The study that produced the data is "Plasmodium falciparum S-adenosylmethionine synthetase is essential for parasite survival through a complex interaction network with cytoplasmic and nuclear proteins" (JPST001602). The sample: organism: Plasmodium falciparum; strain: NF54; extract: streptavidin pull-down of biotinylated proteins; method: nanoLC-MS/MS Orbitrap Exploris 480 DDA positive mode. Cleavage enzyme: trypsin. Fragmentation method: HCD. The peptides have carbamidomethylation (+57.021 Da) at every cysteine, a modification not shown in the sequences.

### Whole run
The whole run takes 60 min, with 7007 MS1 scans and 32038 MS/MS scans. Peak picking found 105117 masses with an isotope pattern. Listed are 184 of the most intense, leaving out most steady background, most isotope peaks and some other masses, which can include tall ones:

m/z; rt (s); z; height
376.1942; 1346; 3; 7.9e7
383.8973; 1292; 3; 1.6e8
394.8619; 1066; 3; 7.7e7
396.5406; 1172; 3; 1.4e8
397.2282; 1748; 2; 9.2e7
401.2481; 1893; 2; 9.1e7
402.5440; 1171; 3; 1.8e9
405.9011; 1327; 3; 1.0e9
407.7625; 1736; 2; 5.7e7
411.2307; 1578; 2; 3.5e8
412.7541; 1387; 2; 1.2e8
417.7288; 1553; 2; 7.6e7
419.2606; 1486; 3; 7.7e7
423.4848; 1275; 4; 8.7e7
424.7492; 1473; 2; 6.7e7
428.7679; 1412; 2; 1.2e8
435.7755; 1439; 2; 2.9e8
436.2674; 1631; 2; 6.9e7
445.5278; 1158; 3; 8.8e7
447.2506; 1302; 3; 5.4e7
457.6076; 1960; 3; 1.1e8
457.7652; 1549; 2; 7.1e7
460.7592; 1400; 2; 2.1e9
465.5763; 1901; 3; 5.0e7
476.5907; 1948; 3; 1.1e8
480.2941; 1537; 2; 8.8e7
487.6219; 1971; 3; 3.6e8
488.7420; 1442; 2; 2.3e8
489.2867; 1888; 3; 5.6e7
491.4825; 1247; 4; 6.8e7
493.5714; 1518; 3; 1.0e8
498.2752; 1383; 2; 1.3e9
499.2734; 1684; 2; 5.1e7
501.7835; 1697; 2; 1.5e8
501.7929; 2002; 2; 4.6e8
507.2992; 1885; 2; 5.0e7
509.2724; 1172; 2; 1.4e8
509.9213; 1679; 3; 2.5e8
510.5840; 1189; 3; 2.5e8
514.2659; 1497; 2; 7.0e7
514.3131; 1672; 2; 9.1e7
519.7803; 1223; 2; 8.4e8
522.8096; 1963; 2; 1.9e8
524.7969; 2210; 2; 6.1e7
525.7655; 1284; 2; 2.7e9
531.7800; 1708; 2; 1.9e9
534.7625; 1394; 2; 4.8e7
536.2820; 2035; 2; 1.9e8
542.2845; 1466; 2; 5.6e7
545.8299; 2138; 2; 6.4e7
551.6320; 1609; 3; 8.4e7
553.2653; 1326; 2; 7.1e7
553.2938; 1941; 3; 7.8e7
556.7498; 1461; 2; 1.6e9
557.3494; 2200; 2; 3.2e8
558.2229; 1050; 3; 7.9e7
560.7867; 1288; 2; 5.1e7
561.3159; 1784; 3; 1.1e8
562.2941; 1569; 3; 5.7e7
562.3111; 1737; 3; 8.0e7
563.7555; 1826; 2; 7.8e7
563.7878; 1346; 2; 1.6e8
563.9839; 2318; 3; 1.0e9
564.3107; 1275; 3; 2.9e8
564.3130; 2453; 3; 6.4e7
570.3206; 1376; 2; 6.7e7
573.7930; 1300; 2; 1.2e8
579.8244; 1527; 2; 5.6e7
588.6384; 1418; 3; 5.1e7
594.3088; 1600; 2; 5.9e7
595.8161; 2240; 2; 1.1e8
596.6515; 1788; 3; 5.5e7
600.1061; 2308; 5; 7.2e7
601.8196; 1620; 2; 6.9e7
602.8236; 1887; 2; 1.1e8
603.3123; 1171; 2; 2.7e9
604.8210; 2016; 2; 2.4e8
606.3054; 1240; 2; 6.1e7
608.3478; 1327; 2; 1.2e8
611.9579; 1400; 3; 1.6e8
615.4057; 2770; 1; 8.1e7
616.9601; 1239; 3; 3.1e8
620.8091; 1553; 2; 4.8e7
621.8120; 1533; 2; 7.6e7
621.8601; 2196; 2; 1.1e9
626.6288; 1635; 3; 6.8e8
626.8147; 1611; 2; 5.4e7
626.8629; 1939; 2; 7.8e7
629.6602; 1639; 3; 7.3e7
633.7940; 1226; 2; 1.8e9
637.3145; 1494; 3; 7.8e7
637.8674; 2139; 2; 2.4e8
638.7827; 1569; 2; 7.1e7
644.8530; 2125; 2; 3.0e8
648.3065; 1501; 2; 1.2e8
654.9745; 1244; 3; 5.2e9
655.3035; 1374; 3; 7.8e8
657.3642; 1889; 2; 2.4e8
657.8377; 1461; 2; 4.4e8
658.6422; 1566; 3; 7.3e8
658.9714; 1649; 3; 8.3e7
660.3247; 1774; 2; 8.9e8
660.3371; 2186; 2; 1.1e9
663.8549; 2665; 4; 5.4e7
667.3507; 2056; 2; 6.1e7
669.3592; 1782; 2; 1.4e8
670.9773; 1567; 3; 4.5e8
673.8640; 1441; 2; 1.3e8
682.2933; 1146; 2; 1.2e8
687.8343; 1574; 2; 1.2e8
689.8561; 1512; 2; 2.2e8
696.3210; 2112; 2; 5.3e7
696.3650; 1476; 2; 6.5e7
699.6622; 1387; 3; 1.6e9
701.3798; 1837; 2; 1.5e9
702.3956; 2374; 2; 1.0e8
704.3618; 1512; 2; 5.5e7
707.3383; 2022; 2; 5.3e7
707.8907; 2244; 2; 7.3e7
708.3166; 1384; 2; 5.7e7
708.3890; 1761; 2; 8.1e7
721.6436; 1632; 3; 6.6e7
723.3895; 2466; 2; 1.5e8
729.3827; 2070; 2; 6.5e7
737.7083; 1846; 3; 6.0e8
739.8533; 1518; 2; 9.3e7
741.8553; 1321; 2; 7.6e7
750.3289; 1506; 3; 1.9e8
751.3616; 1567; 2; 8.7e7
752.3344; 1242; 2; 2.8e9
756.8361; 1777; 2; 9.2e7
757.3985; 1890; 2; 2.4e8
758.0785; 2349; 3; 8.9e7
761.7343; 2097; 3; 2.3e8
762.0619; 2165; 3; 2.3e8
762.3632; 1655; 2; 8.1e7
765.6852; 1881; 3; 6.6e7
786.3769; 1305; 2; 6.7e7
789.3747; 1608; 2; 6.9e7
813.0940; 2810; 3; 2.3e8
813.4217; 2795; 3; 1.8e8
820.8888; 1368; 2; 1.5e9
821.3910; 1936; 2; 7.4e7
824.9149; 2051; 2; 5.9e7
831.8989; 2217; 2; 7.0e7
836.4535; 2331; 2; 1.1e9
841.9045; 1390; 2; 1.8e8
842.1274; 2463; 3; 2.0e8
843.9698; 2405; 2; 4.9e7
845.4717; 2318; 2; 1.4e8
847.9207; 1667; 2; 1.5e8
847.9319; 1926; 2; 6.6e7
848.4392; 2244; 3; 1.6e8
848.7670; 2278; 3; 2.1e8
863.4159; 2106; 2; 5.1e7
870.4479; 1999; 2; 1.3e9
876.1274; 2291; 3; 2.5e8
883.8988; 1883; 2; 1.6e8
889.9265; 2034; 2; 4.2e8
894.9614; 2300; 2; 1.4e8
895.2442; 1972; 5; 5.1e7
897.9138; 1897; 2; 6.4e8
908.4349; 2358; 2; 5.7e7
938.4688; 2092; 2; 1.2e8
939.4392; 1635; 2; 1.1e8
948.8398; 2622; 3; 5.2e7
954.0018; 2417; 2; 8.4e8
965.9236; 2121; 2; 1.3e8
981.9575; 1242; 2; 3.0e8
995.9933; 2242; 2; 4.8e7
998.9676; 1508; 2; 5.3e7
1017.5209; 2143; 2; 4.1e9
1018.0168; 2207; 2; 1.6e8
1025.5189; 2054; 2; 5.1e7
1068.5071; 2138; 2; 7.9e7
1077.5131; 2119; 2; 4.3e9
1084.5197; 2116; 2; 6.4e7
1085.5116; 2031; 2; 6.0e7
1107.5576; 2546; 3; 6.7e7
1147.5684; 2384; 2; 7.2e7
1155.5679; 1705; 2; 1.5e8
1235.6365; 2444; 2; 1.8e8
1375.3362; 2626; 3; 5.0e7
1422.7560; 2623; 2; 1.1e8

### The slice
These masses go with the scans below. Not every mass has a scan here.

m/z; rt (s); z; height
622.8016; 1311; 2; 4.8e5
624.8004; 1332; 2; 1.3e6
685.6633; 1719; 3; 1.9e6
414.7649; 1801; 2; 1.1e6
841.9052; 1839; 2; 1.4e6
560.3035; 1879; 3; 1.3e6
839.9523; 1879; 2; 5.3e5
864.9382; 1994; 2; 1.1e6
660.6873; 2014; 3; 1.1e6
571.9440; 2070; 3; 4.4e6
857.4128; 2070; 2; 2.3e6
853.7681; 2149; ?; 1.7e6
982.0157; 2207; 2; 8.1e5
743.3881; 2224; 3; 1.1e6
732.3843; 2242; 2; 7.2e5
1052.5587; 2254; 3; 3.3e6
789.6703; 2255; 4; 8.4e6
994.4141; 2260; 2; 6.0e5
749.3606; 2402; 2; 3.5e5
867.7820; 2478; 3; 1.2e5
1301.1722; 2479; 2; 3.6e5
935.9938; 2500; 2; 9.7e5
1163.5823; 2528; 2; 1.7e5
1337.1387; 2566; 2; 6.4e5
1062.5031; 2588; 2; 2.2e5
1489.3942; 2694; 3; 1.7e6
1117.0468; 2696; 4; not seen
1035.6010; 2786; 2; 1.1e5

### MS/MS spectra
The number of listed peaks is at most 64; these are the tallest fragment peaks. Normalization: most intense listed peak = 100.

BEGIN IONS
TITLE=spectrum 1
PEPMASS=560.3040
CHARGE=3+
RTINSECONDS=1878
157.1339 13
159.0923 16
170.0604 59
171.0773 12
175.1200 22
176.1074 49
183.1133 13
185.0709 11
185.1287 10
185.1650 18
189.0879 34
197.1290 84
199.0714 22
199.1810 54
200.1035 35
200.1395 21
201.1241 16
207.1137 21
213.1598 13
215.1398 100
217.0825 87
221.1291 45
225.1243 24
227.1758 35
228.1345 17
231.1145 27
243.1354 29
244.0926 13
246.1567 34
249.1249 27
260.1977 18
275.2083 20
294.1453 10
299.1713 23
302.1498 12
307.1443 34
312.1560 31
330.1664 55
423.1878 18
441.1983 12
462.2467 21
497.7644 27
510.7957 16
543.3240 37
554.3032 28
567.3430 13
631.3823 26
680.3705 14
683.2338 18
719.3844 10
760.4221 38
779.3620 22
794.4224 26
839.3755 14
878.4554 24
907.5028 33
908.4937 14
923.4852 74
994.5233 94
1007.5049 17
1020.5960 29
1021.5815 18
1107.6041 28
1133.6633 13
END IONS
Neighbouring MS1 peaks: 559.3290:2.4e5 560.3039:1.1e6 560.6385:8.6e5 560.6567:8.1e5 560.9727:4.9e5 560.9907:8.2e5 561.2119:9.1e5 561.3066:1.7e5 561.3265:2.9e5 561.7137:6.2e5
Peptide call: ELSELLAYENEIKK (0.99)
Fragment annotation: 215.1398 = a2, 225.1243 = b2-18, 243.1354 = b2, 275.2083 = y2, 312.1560 = b3-18, 330.1664 = b3, 441.1983 = b4-18, 462.2467 = y7(2+), 497.7644 = y8(2+), 554.3032 = y9(2+), 631.3823 = y5, 760.4221 = y6, 923.4852 = y7, 994.5233 = y8, 1107.6041 = y9
Another precursor seems to contribute: FTAQVIILNHPGEIK (3+), giving 249.1249 = b2, 260.1977 = y2, 680.3705 = y6, 794.4224 = y7, 907.5028 = y8, 1133.6633 = y10

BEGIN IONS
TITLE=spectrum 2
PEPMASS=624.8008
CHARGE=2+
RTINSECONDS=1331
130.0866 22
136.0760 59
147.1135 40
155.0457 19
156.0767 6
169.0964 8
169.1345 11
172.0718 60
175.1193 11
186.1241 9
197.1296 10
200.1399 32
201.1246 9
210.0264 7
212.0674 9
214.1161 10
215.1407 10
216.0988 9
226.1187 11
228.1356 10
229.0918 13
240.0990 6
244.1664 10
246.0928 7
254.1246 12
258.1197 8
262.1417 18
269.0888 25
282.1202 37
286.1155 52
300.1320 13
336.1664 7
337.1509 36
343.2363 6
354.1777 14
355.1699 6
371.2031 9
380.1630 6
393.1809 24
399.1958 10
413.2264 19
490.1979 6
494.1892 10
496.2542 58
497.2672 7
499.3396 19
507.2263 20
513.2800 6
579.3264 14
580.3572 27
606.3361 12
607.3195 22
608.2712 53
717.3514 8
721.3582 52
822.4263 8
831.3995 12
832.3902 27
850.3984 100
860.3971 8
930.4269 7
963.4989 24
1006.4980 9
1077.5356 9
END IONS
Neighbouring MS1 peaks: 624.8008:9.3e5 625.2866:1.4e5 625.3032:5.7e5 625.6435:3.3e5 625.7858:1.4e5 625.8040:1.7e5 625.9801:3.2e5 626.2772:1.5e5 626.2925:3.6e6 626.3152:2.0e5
Peptide call: GNNIEITNMDK (0.99)
Fragment annotation: 130.0866 = y1-17, 147.1135 = y1, 155.0457 = b2-17, 172.0718 = b2, 197.1296 = internal-IT-18, 200.1399 = internal-NI-28, 215.1407 = internal-IT, 216.0988 = internal-TN, 228.1356 = internal-NI, 229.0918 = internal-NN, 246.0928 = internal-NM, 258.1197 = a3, 262.1417 = y2, 269.0888 = b3-17, 286.1155 = b3, 371.2031 = a4, 393.1809 = y3, 399.1958 = b4, 490.1979 = y4-17, 507.2263 = y4, 608.2712 = y5, 721.3582 = y6, 832.3902 = y7-18, 850.3984 = y7, 963.4989 = y8, 1077.5356 = y9

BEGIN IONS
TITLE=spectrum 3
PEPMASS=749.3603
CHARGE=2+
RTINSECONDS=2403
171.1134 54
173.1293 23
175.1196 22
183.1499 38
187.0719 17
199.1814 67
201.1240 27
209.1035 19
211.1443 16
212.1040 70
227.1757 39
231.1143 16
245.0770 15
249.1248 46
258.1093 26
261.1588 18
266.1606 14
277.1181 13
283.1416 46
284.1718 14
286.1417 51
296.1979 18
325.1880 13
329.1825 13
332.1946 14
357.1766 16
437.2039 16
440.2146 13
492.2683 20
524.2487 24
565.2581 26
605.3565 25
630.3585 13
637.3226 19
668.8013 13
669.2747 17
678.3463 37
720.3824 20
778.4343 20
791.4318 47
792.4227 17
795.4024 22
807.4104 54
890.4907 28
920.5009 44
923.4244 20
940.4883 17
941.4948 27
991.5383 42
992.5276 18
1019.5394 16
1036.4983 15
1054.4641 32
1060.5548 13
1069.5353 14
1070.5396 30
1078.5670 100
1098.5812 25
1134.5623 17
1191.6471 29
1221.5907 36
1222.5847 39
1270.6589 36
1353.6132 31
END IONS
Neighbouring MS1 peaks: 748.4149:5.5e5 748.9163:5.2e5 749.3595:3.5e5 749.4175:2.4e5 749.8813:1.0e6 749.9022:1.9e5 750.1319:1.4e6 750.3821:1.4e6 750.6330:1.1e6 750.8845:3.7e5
Peptide call: EFSDEVLLQMMR (0.99)
Fragment annotation: 175.1196 = y1, 249.1248 = a2, 277.1181 = b2, 437.2039 = y3, 565.2581 = y4, 678.3463 = y5, 791.4318 = y6, 890.4907 = y7, 1019.5394 = y8, 1134.5623 = y9, 1221.5907 = y10, 1222.5847 = y10 13C
Another precursor seems to contribute: VADALTNAVAHVDDMPNALSALSDLHAHK (4+), giving 171.1134 = b2, 284.1718 = y2, 286.1417 = b3, 357.1766 = b4, 492.2683 = y4, 605.3565 = y5, 720.3824 = y6, 807.4104 = y7, 920.5009 = y8, 991.5383 = y9, 1078.5670 = y10, 1191.6471 = y11

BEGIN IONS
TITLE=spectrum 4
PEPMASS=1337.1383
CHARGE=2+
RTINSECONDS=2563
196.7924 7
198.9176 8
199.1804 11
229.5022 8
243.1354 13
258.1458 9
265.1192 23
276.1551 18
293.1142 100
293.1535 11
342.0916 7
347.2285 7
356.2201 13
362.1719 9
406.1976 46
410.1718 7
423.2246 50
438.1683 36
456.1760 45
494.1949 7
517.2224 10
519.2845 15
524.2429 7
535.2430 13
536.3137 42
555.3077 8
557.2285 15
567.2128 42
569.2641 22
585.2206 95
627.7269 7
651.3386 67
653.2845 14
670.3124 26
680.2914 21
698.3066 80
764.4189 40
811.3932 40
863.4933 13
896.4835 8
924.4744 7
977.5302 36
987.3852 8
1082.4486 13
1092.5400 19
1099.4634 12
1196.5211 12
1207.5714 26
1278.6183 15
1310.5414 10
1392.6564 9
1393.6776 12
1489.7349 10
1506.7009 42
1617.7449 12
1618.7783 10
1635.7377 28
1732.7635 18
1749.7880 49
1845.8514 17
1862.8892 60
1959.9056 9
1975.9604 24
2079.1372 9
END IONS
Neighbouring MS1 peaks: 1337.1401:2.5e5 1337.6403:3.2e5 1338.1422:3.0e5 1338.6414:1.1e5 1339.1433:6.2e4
Peptide call: EYYEIILNENNADDNVIDLFEK (0.99)
Fragment annotation: 243.1354 = internal-EI, 258.1458 = y2-18, 265.1192 = a2, 276.1551 = y2, 293.1142 = b2, 356.2201 = internal-EII, 406.1976 = y3-17, 423.2246 = y3, 438.1683 = b3-18, 456.1760 = b3, 519.2845 = y4-17, 536.3137 = y4, 557.2285 = a4, 567.2128 = b4-18, 569.2641 = internal-YYEI, 585.2206 = b4, 651.3386 = y5, 670.3124 = a5, 680.2914 = b5-18, 698.3066 = b5, 764.4189 = y6, 811.3932 = b6, 863.4933 = y7, 924.4744 = b7, 977.5302 = y8, 1092.5400 = y9, 1207.5714 = y10, 1278.6183 = y11, 1392.6564 = y12, 1506.7009 = y13, 1617.7449 = y14-18, 1635.7377 = y14, 1732.7635 = y15-17, 1749.7880 = y15, 1845.8514 = y16-17, 1862.8892 = y16, 1975.9604 = y17

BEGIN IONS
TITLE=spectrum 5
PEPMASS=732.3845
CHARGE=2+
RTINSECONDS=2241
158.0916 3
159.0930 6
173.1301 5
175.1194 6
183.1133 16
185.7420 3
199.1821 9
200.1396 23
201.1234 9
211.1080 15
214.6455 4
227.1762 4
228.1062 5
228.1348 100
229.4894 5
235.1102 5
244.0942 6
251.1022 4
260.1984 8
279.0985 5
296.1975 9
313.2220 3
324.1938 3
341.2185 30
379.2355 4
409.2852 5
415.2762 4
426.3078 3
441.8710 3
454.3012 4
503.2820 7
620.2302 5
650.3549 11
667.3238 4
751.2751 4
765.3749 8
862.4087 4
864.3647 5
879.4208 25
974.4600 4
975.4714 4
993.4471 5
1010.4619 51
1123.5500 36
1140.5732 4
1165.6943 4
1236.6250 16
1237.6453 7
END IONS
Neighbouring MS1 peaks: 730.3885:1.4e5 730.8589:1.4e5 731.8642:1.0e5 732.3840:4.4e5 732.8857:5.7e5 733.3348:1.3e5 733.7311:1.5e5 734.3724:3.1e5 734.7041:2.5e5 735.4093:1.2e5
Peptide call: LNILMNDFNELK (0.99)
Fragment annotation: 199.1821 = internal-IL-28, 200.1396 = a2, 211.1080 = b2-17, 227.1762 = internal-IL, 228.1348 = b2, 244.0942 = internal-NE, 260.1984 = y2, 313.2220 = a3, 324.1938 = b3-17, 341.2185 = b3, 426.3078 = a4, 454.3012 = b4, 503.2820 = y4, 650.3549 = y5, 667.3238 = y11-17(2+), 765.3749 = y6, 862.4087 = y7-17, 879.4208 = y7, 993.4471 = y8-17, 1010.4619 = y8, 1123.5500 = y9, 1236.6250 = y10

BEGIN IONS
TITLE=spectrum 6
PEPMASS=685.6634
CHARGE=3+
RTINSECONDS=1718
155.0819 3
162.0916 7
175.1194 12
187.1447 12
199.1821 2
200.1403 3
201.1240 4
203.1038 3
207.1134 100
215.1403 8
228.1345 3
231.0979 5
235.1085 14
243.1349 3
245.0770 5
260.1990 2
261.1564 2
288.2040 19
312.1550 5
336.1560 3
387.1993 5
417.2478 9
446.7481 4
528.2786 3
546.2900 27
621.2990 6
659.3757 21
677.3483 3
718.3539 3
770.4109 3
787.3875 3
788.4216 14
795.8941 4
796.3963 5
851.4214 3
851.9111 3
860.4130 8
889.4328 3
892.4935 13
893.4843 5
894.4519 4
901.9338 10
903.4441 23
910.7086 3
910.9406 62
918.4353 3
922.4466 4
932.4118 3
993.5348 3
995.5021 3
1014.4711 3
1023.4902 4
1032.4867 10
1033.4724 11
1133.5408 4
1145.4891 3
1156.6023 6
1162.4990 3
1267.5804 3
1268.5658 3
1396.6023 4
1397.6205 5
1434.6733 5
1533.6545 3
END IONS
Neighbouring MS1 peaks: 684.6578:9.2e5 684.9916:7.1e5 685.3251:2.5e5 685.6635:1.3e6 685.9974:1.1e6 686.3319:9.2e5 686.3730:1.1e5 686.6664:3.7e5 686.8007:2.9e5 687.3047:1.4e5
Peptide call: SFTERPGFTEDEIEEIR (0.99)
Fragment annotation: 155.0819 = internal-PG, 175.1194 = y1, 203.1038 = internal-TE-28, 207.1134 = a2, 215.1403 = internal-EI-28, 231.0979 = internal-TE, 235.1085 = b2, 243.1349 = internal-EI, 245.0770 = internal-ED, 288.2040 = y2, 336.1560 = b3, 387.1993 = internal-TER, 417.2478 = y3, 528.2786 = y4-18, 546.2900 = y4, 621.2990 = b5, 659.3757 = y5, 718.3539 = b6, 770.4109 = y6-18, 787.3875 = y13-17(2+), 788.4216 = y6, 795.8941 = y13(2+), 796.3963 = y13(2+) 13C, 851.4214 = y14-18(2+), 851.9111 = y14-17(2+), 860.4130 = y14(2+), 894.4519 = a8, 901.9338 = y15-18(2+), 903.4441 = y7, 910.9406 = y15(2+), 922.4466 = b8, 932.4118 = b16-17(2+), 995.5021 = a9, 1014.4711 = y8-18, 1023.4902 = b9, 1032.4867 = y8, 1133.5408 = y9, 1396.6023 = b12, 1434.6733 = y12

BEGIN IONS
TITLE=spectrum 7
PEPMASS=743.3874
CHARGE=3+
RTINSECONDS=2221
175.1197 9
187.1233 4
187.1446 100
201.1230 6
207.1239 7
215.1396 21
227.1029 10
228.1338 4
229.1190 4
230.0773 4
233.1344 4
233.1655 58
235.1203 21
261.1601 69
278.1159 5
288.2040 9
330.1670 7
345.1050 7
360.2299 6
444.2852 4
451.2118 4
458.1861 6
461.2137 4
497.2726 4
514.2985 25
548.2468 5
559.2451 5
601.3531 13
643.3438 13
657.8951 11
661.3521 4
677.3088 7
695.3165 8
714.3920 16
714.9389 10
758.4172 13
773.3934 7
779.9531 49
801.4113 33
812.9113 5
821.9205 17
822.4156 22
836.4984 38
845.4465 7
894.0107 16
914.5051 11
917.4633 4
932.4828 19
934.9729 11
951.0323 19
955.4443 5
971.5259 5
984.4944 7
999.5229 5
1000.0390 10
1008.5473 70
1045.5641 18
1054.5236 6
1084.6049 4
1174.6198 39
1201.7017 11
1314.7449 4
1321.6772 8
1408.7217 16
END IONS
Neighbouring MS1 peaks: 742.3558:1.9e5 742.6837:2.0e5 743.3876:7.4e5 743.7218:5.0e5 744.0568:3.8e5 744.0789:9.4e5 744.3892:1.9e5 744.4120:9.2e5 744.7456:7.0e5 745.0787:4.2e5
Peptide call: LFVPEPHSFPYISAEPELR (0.99)
Fragment annotation: 175.1197 = y1, 233.1655 = a2, 261.1601 = b2, 288.2040 = y2, 360.2299 = b3, 461.2137 = internal-PEPH, 497.2726 = y4-17, 514.2985 = y4, 548.2468 = internal-PEPHS, 643.3438 = y5, 661.3521 = y11(2+), 695.3165 = internal-PEPHSF, 714.3920 = y6, 773.3934 = y13(2+), 801.4113 = y7, 812.9113 = y14-18(2+), 821.9205 = y14(2+), 822.4156 = y14(2+) 13C, 914.5051 = y8, 934.9729 = y16(2+), 984.4944 = y17(2+), 1054.5236 = b9, 1174.6198 = y10, 1321.6772 = y11, 1408.7217 = y12

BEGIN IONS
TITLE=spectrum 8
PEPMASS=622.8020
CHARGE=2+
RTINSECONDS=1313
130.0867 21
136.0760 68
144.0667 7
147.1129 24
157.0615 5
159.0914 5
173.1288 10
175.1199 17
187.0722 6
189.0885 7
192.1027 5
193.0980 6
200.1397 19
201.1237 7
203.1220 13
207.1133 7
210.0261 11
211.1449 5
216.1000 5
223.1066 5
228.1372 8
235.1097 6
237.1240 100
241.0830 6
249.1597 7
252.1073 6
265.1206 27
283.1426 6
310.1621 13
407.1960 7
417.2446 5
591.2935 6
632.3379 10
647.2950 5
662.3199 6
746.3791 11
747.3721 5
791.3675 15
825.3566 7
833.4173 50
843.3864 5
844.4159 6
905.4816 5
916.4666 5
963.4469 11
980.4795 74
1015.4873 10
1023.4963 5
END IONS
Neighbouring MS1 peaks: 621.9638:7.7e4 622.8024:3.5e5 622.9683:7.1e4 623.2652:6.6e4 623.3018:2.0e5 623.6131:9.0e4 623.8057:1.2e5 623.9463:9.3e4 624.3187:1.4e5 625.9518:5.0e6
Peptide call: TYFSNSQLER (0.99)
Fragment annotation: 136.0760 = imm Y, 175.1199 = y1, 207.1133 = internal-FS-28, 216.1000 = internal-SQ, 235.1097 = internal-FS, 237.1240 = a2, 265.1206 = b2, 417.2446 = y3, 632.3379 = y5, 746.3791 = y6, 833.4173 = y7, 963.4469 = y8-17, 980.4795 = y8

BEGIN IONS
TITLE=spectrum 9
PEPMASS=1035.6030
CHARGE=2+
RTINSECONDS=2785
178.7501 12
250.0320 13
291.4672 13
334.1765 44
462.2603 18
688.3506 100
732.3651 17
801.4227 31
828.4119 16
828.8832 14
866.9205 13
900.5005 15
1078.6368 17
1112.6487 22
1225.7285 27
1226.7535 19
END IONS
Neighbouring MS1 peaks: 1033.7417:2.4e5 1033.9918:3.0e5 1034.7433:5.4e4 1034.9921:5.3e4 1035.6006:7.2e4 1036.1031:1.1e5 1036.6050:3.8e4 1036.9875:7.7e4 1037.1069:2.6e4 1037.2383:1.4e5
Peptide call: GYIVGQNIILVVLPEVESK (0.90)
Fragment annotation: 334.1765 = b3, 462.2603 = y4, 688.3506 = y6, 732.3651 = b7, 801.4227 = y7, 828.4119 = b8-17, 900.5005 = y8, 1112.6487 = y10, 1225.7285 = y11

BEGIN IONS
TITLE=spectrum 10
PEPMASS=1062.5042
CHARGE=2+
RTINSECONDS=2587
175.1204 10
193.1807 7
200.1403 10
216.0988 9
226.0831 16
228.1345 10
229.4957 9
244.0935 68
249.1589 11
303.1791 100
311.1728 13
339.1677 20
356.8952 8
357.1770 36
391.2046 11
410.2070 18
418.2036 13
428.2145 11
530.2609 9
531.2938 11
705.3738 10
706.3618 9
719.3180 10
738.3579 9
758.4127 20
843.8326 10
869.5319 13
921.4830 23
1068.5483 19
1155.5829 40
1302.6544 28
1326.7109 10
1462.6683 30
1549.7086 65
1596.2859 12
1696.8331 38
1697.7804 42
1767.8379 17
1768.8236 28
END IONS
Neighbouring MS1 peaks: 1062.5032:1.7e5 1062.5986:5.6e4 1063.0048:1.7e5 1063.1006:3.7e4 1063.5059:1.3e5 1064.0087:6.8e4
Peptide call: ENIAFSCFSFYNIIDQR (0.99)
Fragment annotation: 175.1204 = y1, 200.1403 = internal-NI-28, 216.0988 = a2, 226.0831 = b2-18, 228.1345 = internal-NI, 244.0935 = b2, 303.1791 = y2, 339.1677 = b3-18, 357.1770 = b3, 410.2070 = b4-18, 418.2036 = y3, 428.2145 = b4, 531.2938 = y4, 758.4127 = y6, 921.4830 = y7, 1068.5483 = y8, 1155.5829 = y9, 1302.6544 = y10, 1462.6683 = y11, 1549.7086 = y12, 1767.8379 = y14

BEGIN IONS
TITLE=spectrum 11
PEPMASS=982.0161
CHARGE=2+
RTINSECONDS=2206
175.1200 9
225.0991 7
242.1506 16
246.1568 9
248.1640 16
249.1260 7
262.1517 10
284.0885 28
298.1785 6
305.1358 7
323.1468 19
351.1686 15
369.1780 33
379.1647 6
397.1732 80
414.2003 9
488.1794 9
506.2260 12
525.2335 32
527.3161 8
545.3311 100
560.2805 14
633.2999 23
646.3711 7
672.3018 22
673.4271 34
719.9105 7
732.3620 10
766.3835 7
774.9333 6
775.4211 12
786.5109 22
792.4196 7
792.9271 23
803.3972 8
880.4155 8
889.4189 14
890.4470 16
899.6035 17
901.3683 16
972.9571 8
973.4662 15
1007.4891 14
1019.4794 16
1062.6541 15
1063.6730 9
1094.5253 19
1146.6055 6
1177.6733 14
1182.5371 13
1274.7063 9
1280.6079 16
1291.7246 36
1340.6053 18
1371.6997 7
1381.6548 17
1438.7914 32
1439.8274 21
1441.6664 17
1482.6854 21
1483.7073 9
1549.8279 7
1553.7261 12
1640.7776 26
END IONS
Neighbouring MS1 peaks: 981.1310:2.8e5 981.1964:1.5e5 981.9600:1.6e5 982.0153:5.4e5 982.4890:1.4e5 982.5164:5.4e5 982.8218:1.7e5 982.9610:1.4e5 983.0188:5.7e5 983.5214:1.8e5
Peptide call: EN[-17.0265]GLQFNDYLLKPSITK (0.60); else ENGLQ[-17.0265]FNDYLLKPSITK (0.10)
The site of the modification is ambiguous.
Fragment annotation for the leading candidate: 242.1506 = internal-LQ, 248.1640 = y2, 284.0885 = b3, 298.1785 = internal-PSI, 369.1780 = a4, 379.1647 = b4-18, 397.1732 = b4, 506.2260 = internal-NDYL, 525.2335 = b5, 527.3161 = y5-18, 545.3311 = y5, 646.3711 = y11(2+), 672.3018 = b6, 673.4271 = y6, 719.9105 = y12(2+), 774.9333 = y13-18(2+), 775.4211 = y13-17(2+), 786.5109 = y7, 899.6035 = y8, 901.3683 = b8, 1062.6541 = y9, 1177.6733 = y10, 1274.7063 = y11-17, 1291.7246 = y11, 1438.7914 = y12, 1549.8279 = y13-17

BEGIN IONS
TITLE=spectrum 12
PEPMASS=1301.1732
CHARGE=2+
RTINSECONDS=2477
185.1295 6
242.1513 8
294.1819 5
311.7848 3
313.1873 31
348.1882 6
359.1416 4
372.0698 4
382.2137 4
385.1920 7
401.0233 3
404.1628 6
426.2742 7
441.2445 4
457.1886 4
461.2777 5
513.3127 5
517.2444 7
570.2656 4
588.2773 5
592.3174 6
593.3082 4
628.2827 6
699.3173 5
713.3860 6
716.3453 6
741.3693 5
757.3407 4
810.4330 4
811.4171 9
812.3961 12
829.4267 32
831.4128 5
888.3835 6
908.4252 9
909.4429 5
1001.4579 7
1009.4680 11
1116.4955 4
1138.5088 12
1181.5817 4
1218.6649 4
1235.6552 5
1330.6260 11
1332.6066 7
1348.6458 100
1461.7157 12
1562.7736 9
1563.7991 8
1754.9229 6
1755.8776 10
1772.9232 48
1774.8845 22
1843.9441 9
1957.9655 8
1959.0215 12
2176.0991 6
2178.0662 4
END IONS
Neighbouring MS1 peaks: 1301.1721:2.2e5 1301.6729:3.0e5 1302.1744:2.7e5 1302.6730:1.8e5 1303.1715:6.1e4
Peptide call: ALQISMNAPLTIPIETSNDMINSK (0.99)
Fragment annotation: 185.1295 = b2, 242.1513 = internal-LQ, 313.1873 = b3, 348.1882 = y3, 404.1628 = internal-SMNA, 426.2742 = b4, 461.2777 = y4, 513.3127 = b5, 592.3174 = y5, 741.3693 = b7-17, 811.4171 = b8-18, 812.3961 = b8-17, 829.4267 = b8, 908.4252 = y8, 909.4429 = b9-17, 1009.4680 = y9, 1138.5088 = y10, 1330.6260 = y12-18, 1348.6458 = y12, 1461.7157 = y13, 1562.7736 = y14, 1754.9229 = y16-18, 1755.8776 = y16-17, 1772.9232 = y16, 1843.9441 = y17, 1957.9655 = y18, 2176.0991 = y20

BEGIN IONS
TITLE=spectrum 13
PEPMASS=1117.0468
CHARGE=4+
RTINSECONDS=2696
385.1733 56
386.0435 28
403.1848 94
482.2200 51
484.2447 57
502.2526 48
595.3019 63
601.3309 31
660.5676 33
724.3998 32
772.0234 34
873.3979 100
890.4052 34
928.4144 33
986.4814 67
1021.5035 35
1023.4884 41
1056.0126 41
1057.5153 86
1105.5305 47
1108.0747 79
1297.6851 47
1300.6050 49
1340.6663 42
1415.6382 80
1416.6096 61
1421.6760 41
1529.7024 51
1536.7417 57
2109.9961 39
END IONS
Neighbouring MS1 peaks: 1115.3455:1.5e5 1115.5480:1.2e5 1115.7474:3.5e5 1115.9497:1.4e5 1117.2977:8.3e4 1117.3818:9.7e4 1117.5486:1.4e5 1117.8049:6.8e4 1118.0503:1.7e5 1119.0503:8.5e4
Peptide call: VSDTVVEPYNATLSVHQLVENADEVQVIDNEALYDICFR (0.90)
Fragment annotation: 385.1733 = b4-18, 403.1848 = b4, 482.2200 = y3, 484.2447 = b5-18, 502.2526 = b5, 595.3019 = y4, 873.3979 = y6, 986.4814 = y7, 1057.5153 = y8, 1300.6050 = y10, 1415.6382 = y11

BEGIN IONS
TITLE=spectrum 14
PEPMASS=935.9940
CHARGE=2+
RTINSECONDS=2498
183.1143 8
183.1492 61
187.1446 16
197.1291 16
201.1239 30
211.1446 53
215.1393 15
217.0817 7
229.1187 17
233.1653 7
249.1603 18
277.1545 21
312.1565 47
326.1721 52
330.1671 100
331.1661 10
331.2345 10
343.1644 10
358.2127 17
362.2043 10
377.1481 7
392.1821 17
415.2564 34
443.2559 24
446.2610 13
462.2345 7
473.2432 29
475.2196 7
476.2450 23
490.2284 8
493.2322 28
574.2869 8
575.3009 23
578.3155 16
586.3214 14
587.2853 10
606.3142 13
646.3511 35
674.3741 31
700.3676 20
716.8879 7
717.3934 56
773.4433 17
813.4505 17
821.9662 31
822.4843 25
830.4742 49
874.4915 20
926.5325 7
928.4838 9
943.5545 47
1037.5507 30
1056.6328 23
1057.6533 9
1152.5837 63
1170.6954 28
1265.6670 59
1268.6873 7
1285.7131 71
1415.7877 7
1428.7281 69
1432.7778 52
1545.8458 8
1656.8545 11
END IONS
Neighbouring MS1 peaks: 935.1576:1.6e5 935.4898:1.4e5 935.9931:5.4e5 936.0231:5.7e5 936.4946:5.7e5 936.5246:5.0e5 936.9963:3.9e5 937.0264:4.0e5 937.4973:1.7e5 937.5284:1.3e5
Peptide call: LTDIYIDYTVVEDLAK (0.99)
Fragment annotation: 187.1446 = a2, 197.1291 = b2-18, 201.1239 = y2-17, 215.1393 = b2, 312.1565 = b3-18, 330.1671 = b3, 331.2345 = y3, 392.1821 = internal-DIY, 415.2564 = a4, 443.2559 = b4, 446.2610 = y4, 493.2322 = internal-TDIY, 575.3009 = y5, 606.3142 = b5, 674.3741 = y6, 773.4433 = y7, 874.4915 = y8, 1037.5507 = y9, 1152.5837 = y10, 1265.6670 = y11, 1428.7281 = y12, 1656.8545 = y14
Another precursor seems to contribute: IDPLFNNIIIAGINSQK (2+), giving 229.1187 = b2, 326.1721 = b3, 362.2043 = y3, 476.2450 = y4, 586.3214 = b5, 646.3511 = y6, 700.3676 = b6, 717.3934 = y7, 830.4742 = y8, 943.5545 = y9, 1170.6954 = y11

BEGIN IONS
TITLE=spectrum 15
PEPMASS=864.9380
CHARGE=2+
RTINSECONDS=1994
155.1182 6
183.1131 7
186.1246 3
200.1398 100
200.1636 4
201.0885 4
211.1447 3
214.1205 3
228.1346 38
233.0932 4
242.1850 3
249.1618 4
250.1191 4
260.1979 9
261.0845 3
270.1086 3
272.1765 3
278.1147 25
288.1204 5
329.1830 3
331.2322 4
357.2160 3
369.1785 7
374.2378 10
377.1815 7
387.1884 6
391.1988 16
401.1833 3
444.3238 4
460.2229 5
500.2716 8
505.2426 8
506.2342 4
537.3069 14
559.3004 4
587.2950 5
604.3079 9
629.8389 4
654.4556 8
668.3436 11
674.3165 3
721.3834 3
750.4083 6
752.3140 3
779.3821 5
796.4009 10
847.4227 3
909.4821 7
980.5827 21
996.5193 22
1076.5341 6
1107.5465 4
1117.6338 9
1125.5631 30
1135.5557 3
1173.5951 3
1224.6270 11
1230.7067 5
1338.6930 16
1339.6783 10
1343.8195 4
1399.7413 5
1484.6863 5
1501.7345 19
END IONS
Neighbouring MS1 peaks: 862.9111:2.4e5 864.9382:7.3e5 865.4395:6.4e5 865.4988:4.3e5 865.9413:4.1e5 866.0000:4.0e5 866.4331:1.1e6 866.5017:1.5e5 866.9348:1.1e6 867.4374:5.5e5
Peptide call: NIYNVESLQMYNIK (0.99)
Fragment annotation: 186.1246 = internal-NV-28, 200.1398 = a2, 214.1205 = internal-NV, 228.1346 = b2, 242.1850 = y2-18, 250.1191 = internal-YN-28, 260.1979 = y2, 278.1147 = internal-YN, 329.1830 = internal-SLQ, 357.2160 = y3-17, 374.2378 = y3, 377.1815 = internal-YNV, 391.1988 = b3, 460.2229 = internal-SLQM, 505.2426 = b4, 537.3069 = y4, 604.3079 = b5, 668.3436 = y5, 779.3821 = y6-17, 796.4009 = y6, 909.4821 = y7, 996.5193 = y8, 1107.5465 = y9-18, 1125.5631 = y9, 1224.6270 = y10, 1338.6930 = y11, 1484.6863 = y12-17, 1501.7345 = y12

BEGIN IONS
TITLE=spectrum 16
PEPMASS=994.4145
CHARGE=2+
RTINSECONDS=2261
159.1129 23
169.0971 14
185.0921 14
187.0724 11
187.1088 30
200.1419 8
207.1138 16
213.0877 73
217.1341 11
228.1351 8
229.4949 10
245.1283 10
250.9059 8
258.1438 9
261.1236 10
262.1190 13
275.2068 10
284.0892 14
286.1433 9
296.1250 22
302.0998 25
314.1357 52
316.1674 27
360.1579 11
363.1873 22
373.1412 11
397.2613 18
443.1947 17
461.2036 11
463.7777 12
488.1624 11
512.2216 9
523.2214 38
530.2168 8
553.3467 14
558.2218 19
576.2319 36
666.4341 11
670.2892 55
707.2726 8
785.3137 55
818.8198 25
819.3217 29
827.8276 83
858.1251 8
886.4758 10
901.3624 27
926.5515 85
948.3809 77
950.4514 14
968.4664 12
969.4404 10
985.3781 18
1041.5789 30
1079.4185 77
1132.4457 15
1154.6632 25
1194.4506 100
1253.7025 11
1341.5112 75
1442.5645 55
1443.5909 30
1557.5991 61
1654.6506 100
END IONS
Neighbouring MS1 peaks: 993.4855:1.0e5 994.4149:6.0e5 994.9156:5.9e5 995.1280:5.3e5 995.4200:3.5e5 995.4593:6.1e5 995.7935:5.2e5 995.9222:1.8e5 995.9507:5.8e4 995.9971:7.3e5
Peptide call: VSFPDTFDMYDFCSEK (0.99)
Fragment annotation: 159.1129 = a2, 169.0971 = b2-18, 185.0921 = internal-PD-28, 187.1088 = b2, 213.0877 = internal-PD, 217.1341 = internal-FP-28, 245.1283 = internal-FP, 258.1438 = y2-18, 296.1250 = internal-PDT-18, 314.1357 = internal-PDT, 316.1674 = b3-18, 360.1579 = internal-FPD, 363.1873 = y3, 461.2036 = internal-FPDT, 523.2214 = y4, 576.2319 = internal-PDTFD, 670.2892 = y5, 707.2726 = internal-PDTFDM, 785.3137 = y6, 818.8198 = y13-18(2+), 819.3217 = y13-17(2+), 827.8276 = y13(2+), 901.3624 = y14(2+), 948.3809 = y7, 1079.4185 = y8, 1194.4506 = y9, 1341.5112 = y10, 1442.5645 = y11, 1557.5991 = y12, 1654.6506 = y13
Another precursor seems to contribute: DGEADVFSYADDENDSVIDPYIGVHLK (3+), giving 302.0998 = b3, 488.1624 = b5, 553.3467 = y5, 666.4341 = y6, 926.5515 = y8, 1041.5789 = y9, 1154.6632 = y10

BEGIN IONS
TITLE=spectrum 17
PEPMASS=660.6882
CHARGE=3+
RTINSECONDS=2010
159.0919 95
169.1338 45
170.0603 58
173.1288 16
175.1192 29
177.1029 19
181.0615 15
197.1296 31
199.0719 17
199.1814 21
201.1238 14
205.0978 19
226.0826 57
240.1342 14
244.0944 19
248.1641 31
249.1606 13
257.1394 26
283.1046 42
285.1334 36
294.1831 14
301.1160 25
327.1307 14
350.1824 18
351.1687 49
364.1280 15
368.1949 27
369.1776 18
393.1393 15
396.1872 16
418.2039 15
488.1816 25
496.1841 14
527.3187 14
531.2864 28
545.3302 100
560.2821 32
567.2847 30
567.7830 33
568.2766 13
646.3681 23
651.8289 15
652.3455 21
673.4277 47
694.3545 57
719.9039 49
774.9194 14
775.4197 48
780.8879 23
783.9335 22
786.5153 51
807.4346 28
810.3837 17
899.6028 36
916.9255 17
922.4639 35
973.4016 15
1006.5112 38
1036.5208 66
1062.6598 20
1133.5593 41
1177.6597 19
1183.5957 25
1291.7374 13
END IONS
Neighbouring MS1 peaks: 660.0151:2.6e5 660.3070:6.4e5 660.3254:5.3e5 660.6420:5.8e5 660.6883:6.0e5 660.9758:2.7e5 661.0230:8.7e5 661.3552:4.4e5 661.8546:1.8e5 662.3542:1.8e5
Peptide call: ENGLQFNDYLLKPSITK (0.99)
Fragment annotation: 226.0826 = b2-18, 244.0944 = b2, 248.1641 = y2, 283.1046 = b3-18, 301.1160 = b3, 393.1393 = internal-NDY, 396.1872 = b4-18, 527.3187 = y5-18, 545.3302 = y5, 646.3681 = y11(2+), 673.4277 = y6, 719.9039 = y12(2+), 774.9194 = y13-18(2+), 775.4197 = y13-17(2+), 783.9335 = y13(2+), 786.5153 = y7, 899.6028 = y8, 1062.6598 = y9, 1291.7374 = y11

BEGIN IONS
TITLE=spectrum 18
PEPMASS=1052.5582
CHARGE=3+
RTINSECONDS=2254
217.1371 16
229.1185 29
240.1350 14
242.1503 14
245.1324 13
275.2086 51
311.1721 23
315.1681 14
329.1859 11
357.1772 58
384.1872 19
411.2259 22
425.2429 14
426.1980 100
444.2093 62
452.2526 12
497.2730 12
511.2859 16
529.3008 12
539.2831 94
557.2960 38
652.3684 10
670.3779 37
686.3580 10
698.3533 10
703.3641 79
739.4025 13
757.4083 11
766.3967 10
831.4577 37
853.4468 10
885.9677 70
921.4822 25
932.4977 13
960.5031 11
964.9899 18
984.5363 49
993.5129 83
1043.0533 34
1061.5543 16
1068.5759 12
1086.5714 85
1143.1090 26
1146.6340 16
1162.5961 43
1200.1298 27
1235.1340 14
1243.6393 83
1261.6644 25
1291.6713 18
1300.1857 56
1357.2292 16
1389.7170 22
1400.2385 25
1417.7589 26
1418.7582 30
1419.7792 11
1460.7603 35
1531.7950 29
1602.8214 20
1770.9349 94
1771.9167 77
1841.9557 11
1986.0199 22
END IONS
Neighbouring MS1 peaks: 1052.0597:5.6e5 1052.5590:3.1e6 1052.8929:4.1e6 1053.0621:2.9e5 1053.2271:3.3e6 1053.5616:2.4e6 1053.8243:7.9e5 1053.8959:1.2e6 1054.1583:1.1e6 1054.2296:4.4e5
Peptide call: DIQSLLSNLSVGSAPAAAAQVTTEKPSEDKK (0.99)
Fragment annotation: 229.1185 = b2, 240.1350 = internal-APA, 242.1503 = internal-IQ, 275.2086 = y2, 311.1721 = internal-APAA, 315.1681 = internal-LSN, 329.1859 = a3, 357.1772 = b3, 426.1980 = b4-18, 444.2093 = b4, 529.3008 = a5, 539.2831 = b5-18, 557.2960 = b5, 652.3684 = b6-18, 670.3779 = b6, 686.3580 = y12-18(2+), 703.3641 = y6, 739.4025 = b7-18, 757.4083 = b7, 766.3967 = y14(2+), 831.4577 = y7, 853.4468 = b8-18, 885.9677 = y17(2+), 921.4822 = y18(2+), 960.5031 = y8, 964.9899 = y19(2+), 984.5363 = b9, 993.5129 = y20(2+), 1043.0533 = y21(2+), 1061.5543 = y9, 1086.5714 = y22(2+), 1143.1090 = y23(2+), 1162.5961 = y10, 1200.1298 = y24(2+), 1235.1340 = y25-17(2+), 1243.6393 = y25(2+), 1261.6644 = y11, 1291.6713 = y26-17(2+), 1300.1857 = y26(2+), 1389.7170 = y12, 1400.2385 = y28(2+), 1460.7603 = y13, 1531.7950 = y14, 1602.8214 = y15, 1770.9349 = y17, 1841.9557 = y18, 1986.0199 = y20

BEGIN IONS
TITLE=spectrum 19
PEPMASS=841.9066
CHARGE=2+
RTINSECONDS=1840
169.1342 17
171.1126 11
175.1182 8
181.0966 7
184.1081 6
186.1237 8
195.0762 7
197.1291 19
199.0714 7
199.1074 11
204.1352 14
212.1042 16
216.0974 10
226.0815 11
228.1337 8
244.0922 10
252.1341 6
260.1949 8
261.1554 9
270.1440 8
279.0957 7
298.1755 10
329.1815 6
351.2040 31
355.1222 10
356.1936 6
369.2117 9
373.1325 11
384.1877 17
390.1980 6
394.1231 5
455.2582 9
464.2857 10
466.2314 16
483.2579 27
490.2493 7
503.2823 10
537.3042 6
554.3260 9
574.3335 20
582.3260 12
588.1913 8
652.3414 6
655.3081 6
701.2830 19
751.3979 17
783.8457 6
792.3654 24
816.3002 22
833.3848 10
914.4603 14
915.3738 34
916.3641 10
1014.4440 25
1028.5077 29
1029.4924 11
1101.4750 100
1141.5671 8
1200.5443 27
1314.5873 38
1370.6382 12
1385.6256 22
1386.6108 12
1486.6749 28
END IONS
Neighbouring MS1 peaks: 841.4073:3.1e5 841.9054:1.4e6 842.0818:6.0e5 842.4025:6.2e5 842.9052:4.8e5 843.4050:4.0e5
Peptide call: NPTDNINYSAEIFGK (0.99)
Fragment annotation: 184.1081 = a2, 186.1237 = y2-18, 195.0762 = b2-17, 204.1352 = y2, 212.1042 = b2, 351.2040 = y3, 464.2857 = y4, 655.3081 = b6, 751.3979 = y7, 833.3848 = prec-17(2+), 914.4603 = y8, 915.3738 = b8-17, 1028.5077 = y9, 1141.5671 = y10, 1314.5873 = b12-18, 1370.6382 = y12

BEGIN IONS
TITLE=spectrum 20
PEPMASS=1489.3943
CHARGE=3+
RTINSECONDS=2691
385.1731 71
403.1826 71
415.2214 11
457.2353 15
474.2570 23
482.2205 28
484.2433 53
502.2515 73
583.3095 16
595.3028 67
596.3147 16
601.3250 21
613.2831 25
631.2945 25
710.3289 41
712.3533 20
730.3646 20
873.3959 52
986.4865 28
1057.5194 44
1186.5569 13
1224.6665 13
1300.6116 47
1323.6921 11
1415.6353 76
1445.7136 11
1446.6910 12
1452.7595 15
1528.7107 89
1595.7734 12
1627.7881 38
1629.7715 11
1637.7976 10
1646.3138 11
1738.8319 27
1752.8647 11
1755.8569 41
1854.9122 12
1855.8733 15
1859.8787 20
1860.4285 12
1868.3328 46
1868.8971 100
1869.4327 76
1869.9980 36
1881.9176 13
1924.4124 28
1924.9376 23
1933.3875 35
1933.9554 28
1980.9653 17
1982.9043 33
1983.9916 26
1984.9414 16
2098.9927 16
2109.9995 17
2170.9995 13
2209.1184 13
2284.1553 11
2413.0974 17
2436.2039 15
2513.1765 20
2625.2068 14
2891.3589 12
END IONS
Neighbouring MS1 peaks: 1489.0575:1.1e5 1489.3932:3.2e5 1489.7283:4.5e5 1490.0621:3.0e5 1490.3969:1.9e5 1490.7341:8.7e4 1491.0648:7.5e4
Relative to scan 13, the neutral mass is about 1.00 Da heavier. Recurring here: that scan's b5, y3, y4, y6, y7, y8, y10 and y11.
Peptide call: VSDTVVEPYNATLSVHQLVEN[+0.9840]ADEVQVIDNEALYDICFR (0.50); else VSDTVVEPYNATLSVHQ[+0.9840]LVENADEVQVIDNEALYDICFR (0.35); else VSDTVVEPYN[+0.9840]ATLSVHQLVENADEVQVIDNEALYDICFR (0.05)
The site of the modification is ambiguous.
Fragment annotation for the leading candidate: 385.1731 = b4-18, 403.1826 = b4, 415.2214 = internal-DTVV, 474.2570 = a5, 482.2205 = y3, 484.2433 = b5-18, 502.2515 = b5, 583.3095 = b6-18, 595.3028 = y4, 601.3250 = b6, 710.3289 = y5, 712.3533 = b7-18, 730.3646 = b7, 873.3959 = y6, 986.4865 = y7, 1057.5194 = y8, 1186.5569 = y9, 1300.6116 = y10, 1415.6353 = y11, 1528.7107 = y12, 1595.7734 = y27(2+), 1627.7881 = y13, 1637.7976 = y28-17(2+), 1646.3138 = y28(2+), 1738.8319 = y30(2+), 1755.8569 = y14, 1854.9122 = y15, 1859.8787 = y32-18(2+), 1868.8971 = y32(2+), 1924.4124 = y33-18(2+), 1924.9376 = y33-17(2+), 1933.3875 = y33(2+), 1983.9916 = b36-18(2+), 2098.9927 = y17, 2513.1765 = y21, 2891.3589 = y24

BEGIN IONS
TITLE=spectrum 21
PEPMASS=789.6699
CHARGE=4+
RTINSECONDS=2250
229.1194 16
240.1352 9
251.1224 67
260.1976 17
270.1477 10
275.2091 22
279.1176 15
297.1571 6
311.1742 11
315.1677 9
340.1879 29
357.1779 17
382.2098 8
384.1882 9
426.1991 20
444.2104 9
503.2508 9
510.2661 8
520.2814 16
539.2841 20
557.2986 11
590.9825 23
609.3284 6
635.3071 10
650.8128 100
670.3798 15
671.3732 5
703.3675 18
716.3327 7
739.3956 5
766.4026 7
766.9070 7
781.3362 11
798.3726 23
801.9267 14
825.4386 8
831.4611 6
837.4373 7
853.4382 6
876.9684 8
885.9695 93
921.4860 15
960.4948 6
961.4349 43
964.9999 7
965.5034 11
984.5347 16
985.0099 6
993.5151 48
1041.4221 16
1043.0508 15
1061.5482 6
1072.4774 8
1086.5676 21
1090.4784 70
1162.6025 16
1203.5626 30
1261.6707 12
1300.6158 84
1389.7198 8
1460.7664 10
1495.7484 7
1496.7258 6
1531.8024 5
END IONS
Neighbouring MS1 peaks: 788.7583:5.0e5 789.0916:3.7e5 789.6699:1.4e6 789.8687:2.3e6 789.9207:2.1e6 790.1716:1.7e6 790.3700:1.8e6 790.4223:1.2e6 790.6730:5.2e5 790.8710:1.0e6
Same neutral mass as scan 18, at another charge and at about the same time. Shared peaks include that scan's y14, y14(2+), y17(2+), y18(2+), y19(2+), y20(2+), y21(2+) and y22(2+).
Peptide call: DIQSLLSNLSVGSAPAAAAQVTTEKPSEDKK (0.99)
Fragment annotation: 229.1194 = b2, 240.1352 = internal-APA, 275.2091 = y2, 297.1571 = internal-LSN-18, 311.1742 = internal-APAA, 315.1677 = internal-LSN, 357.1779 = b3, 382.2098 = internal-PAAAA, 426.1991 = b4-18, 444.2104 = b4, 510.2661 = internal-PAAAAQ, 539.2841 = b5-18, 557.2986 = b5, 590.9825 = y17(3+), 670.3798 = b6, 703.3675 = y6, 739.3956 = b7-18, 766.4026 = y14(2+), 766.9070 = y14(2+) 13C, 801.9267 = y15(2+), 831.4611 = y7, 837.4373 = y16(2+), 853.4382 = b8-18, 876.9684 = y17-18(2+), 885.9695 = y17(2+), 921.4860 = y18(2+), 960.4948 = y8, 964.9999 = y19(2+), 965.5034 = y19(2+) 13C, 984.5347 = b9, 985.0099 = y20-17(2+), 993.5151 = y20(2+), 1043.0508 = y21(2+), 1061.5482 = y9, 1086.5676 = y22(2+), 1162.6025 = y10, 1261.6707 = y11, 1389.7198 = y12, 1460.7664 = y13, 1531.8024 = y14
Another precursor seems to contribute: FMPLEYYDMEIK (2+), giving 260.1976 = y2, 279.1176 = b2, 520.2814 = y4, 635.3071 = y5, 798.3726 = y6, 961.4349 = y7, 1090.4784 = y8, 1203.5626 = y9, 1300.6158 = y10

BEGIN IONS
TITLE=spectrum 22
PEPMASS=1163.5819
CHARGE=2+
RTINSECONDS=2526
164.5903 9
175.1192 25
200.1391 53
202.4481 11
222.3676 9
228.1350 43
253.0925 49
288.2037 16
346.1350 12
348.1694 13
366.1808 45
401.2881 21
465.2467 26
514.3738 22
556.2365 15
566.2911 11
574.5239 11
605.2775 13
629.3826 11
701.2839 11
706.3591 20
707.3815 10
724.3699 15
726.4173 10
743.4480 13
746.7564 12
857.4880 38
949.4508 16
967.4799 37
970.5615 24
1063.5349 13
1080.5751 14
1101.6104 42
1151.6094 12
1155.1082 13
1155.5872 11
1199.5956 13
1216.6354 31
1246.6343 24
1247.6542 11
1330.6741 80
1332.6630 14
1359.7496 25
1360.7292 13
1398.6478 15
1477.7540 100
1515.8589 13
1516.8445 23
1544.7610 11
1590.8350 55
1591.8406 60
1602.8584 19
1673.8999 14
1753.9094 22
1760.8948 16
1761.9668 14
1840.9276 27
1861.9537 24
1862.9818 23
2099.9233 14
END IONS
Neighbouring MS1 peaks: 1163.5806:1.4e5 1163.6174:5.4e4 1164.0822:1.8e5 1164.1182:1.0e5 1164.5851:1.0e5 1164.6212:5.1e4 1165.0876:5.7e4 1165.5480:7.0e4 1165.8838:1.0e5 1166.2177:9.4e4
Peptide call: NIGSNSYLFNDMINNDIILR (0.99)
Fragment annotation: 175.1192 = y1, 200.1391 = a2, 228.1350 = b2, 288.2037 = y2, 346.1350 = internal-GSNS, 401.2881 = y3, 514.3738 = y4, 556.2365 = b6-17, 726.4173 = y6-17, 743.4480 = y6, 857.4880 = y7, 970.5615 = y8, 1101.6104 = y9, 1199.5956 = y10-17, 1216.6354 = y10, 1330.6741 = y11, 1477.7540 = y12, 1590.8350 = y13, 1591.8406 = y13 13C, 1753.9094 = y14, 1840.9276 = y15
Another precursor seems to contribute: HDIVTSASGVIALLNEEETSLK (2+), giving 253.0925 = b2, 366.1808 = b3, 465.2467 = b4, 566.2911 = b5, 706.3591 = y6, 949.4508 = y8, 1080.5751 = b11, 1151.6094 = b12, 1602.8584 = y15, 1673.8999 = y16

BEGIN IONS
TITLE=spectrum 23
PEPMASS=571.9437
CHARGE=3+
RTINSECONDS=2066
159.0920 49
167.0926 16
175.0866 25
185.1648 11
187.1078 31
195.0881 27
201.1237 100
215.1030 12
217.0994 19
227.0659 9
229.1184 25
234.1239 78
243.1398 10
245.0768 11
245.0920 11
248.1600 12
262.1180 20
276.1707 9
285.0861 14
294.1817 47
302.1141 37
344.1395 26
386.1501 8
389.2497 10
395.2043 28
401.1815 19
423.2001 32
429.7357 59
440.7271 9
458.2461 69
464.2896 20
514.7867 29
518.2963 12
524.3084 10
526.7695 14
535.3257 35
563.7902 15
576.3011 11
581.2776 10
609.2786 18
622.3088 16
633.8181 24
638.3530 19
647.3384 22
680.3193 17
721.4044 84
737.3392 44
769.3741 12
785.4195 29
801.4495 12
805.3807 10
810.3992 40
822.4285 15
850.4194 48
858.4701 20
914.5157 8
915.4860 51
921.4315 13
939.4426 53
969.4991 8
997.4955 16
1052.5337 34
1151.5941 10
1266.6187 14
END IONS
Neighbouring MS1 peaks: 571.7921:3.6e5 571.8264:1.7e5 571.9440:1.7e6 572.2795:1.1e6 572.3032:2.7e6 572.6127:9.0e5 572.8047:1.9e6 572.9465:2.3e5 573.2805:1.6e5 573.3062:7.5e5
Peptide call: NFWDVIEYEENKK (0.99)
Fragment annotation: 159.0920 = imm W, 234.1239 = a2, 245.0920 = b2-17, 262.1180 = b2, 389.2497 = y3, 401.1815 = internal-WDV, 518.2963 = y4, 526.7695 = y8(2+), 576.3011 = y9(2+), 633.8181 = y10(2+), 647.3384 = y5, 810.3992 = y6, 921.4315 = y7-18, 939.4426 = y7, 1052.5337 = y8, 1151.5941 = y9, 1266.6187 = y10
Another precursor seems to contribute: DLGHWAGLFK (2+), giving 229.1184 = b2, 294.1817 = y2, 423.2001 = b4, 464.2896 = y4, 535.3257 = y5, 609.2786 = b5, 680.3193 = b6, 721.4044 = y6, 737.3392 = b7, 850.4194 = b8, 915.4860 = y8, 997.4955 = b9

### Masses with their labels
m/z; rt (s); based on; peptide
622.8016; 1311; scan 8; TYFSNSQLER
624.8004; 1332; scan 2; GNNIEITNMDK
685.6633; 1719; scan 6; SFTERPGFTEDEIEEIR
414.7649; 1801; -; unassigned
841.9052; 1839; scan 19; NPTDNINYSAEIFGK
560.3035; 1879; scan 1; ELSELLAYENEIKK
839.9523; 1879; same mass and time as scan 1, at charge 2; ELSELLAYENEIKK
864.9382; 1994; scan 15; NIYNVESLQMYNIK
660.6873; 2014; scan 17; ENGLQFNDYLLKPSITK
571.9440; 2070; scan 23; NFWDVIEYEENKK
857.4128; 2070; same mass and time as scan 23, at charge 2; NFWDVIEYEENKK
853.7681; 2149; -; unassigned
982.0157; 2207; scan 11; EN[-17.0265]GLQFNDYLLKPSITK (uncertain)
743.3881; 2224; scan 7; LFVPEPHSFPYISAEPELR
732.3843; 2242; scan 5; LNILMNDFNELK
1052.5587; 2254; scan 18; DIQSLLSNLSVGSAPAAAAQVTTEKPSEDKK
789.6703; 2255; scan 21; DIQSLLSNLSVGSAPAAAAQVTTEKPSEDKK
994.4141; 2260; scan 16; VSFPDTFDMYDFCSEK
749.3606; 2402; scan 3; EFSDEVLLQMMR
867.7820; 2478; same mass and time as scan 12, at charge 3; ALQISMNAPLTIPIETSNDMINSK
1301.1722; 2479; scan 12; ALQISMNAPLTIPIETSNDMINSK
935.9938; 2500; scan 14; LTDIYIDYTVVEDLAK
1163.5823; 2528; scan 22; NIGSNSYLFNDMINNDIILR
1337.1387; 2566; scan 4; EYYEIILNENNADDNVIDLFEK
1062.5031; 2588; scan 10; ENIAFSCFSFYNIIDQR
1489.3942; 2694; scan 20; VSDTVVEPYNATLSVHQLVEN[+0.9840]ADEVQVIDNEALYDICFR (site uncertain)
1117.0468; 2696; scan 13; VSDTVVEPYNATLSVHQLVENADEVQVIDNEALYDICFR
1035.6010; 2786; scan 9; GYIVGQNIILVVLPEVESK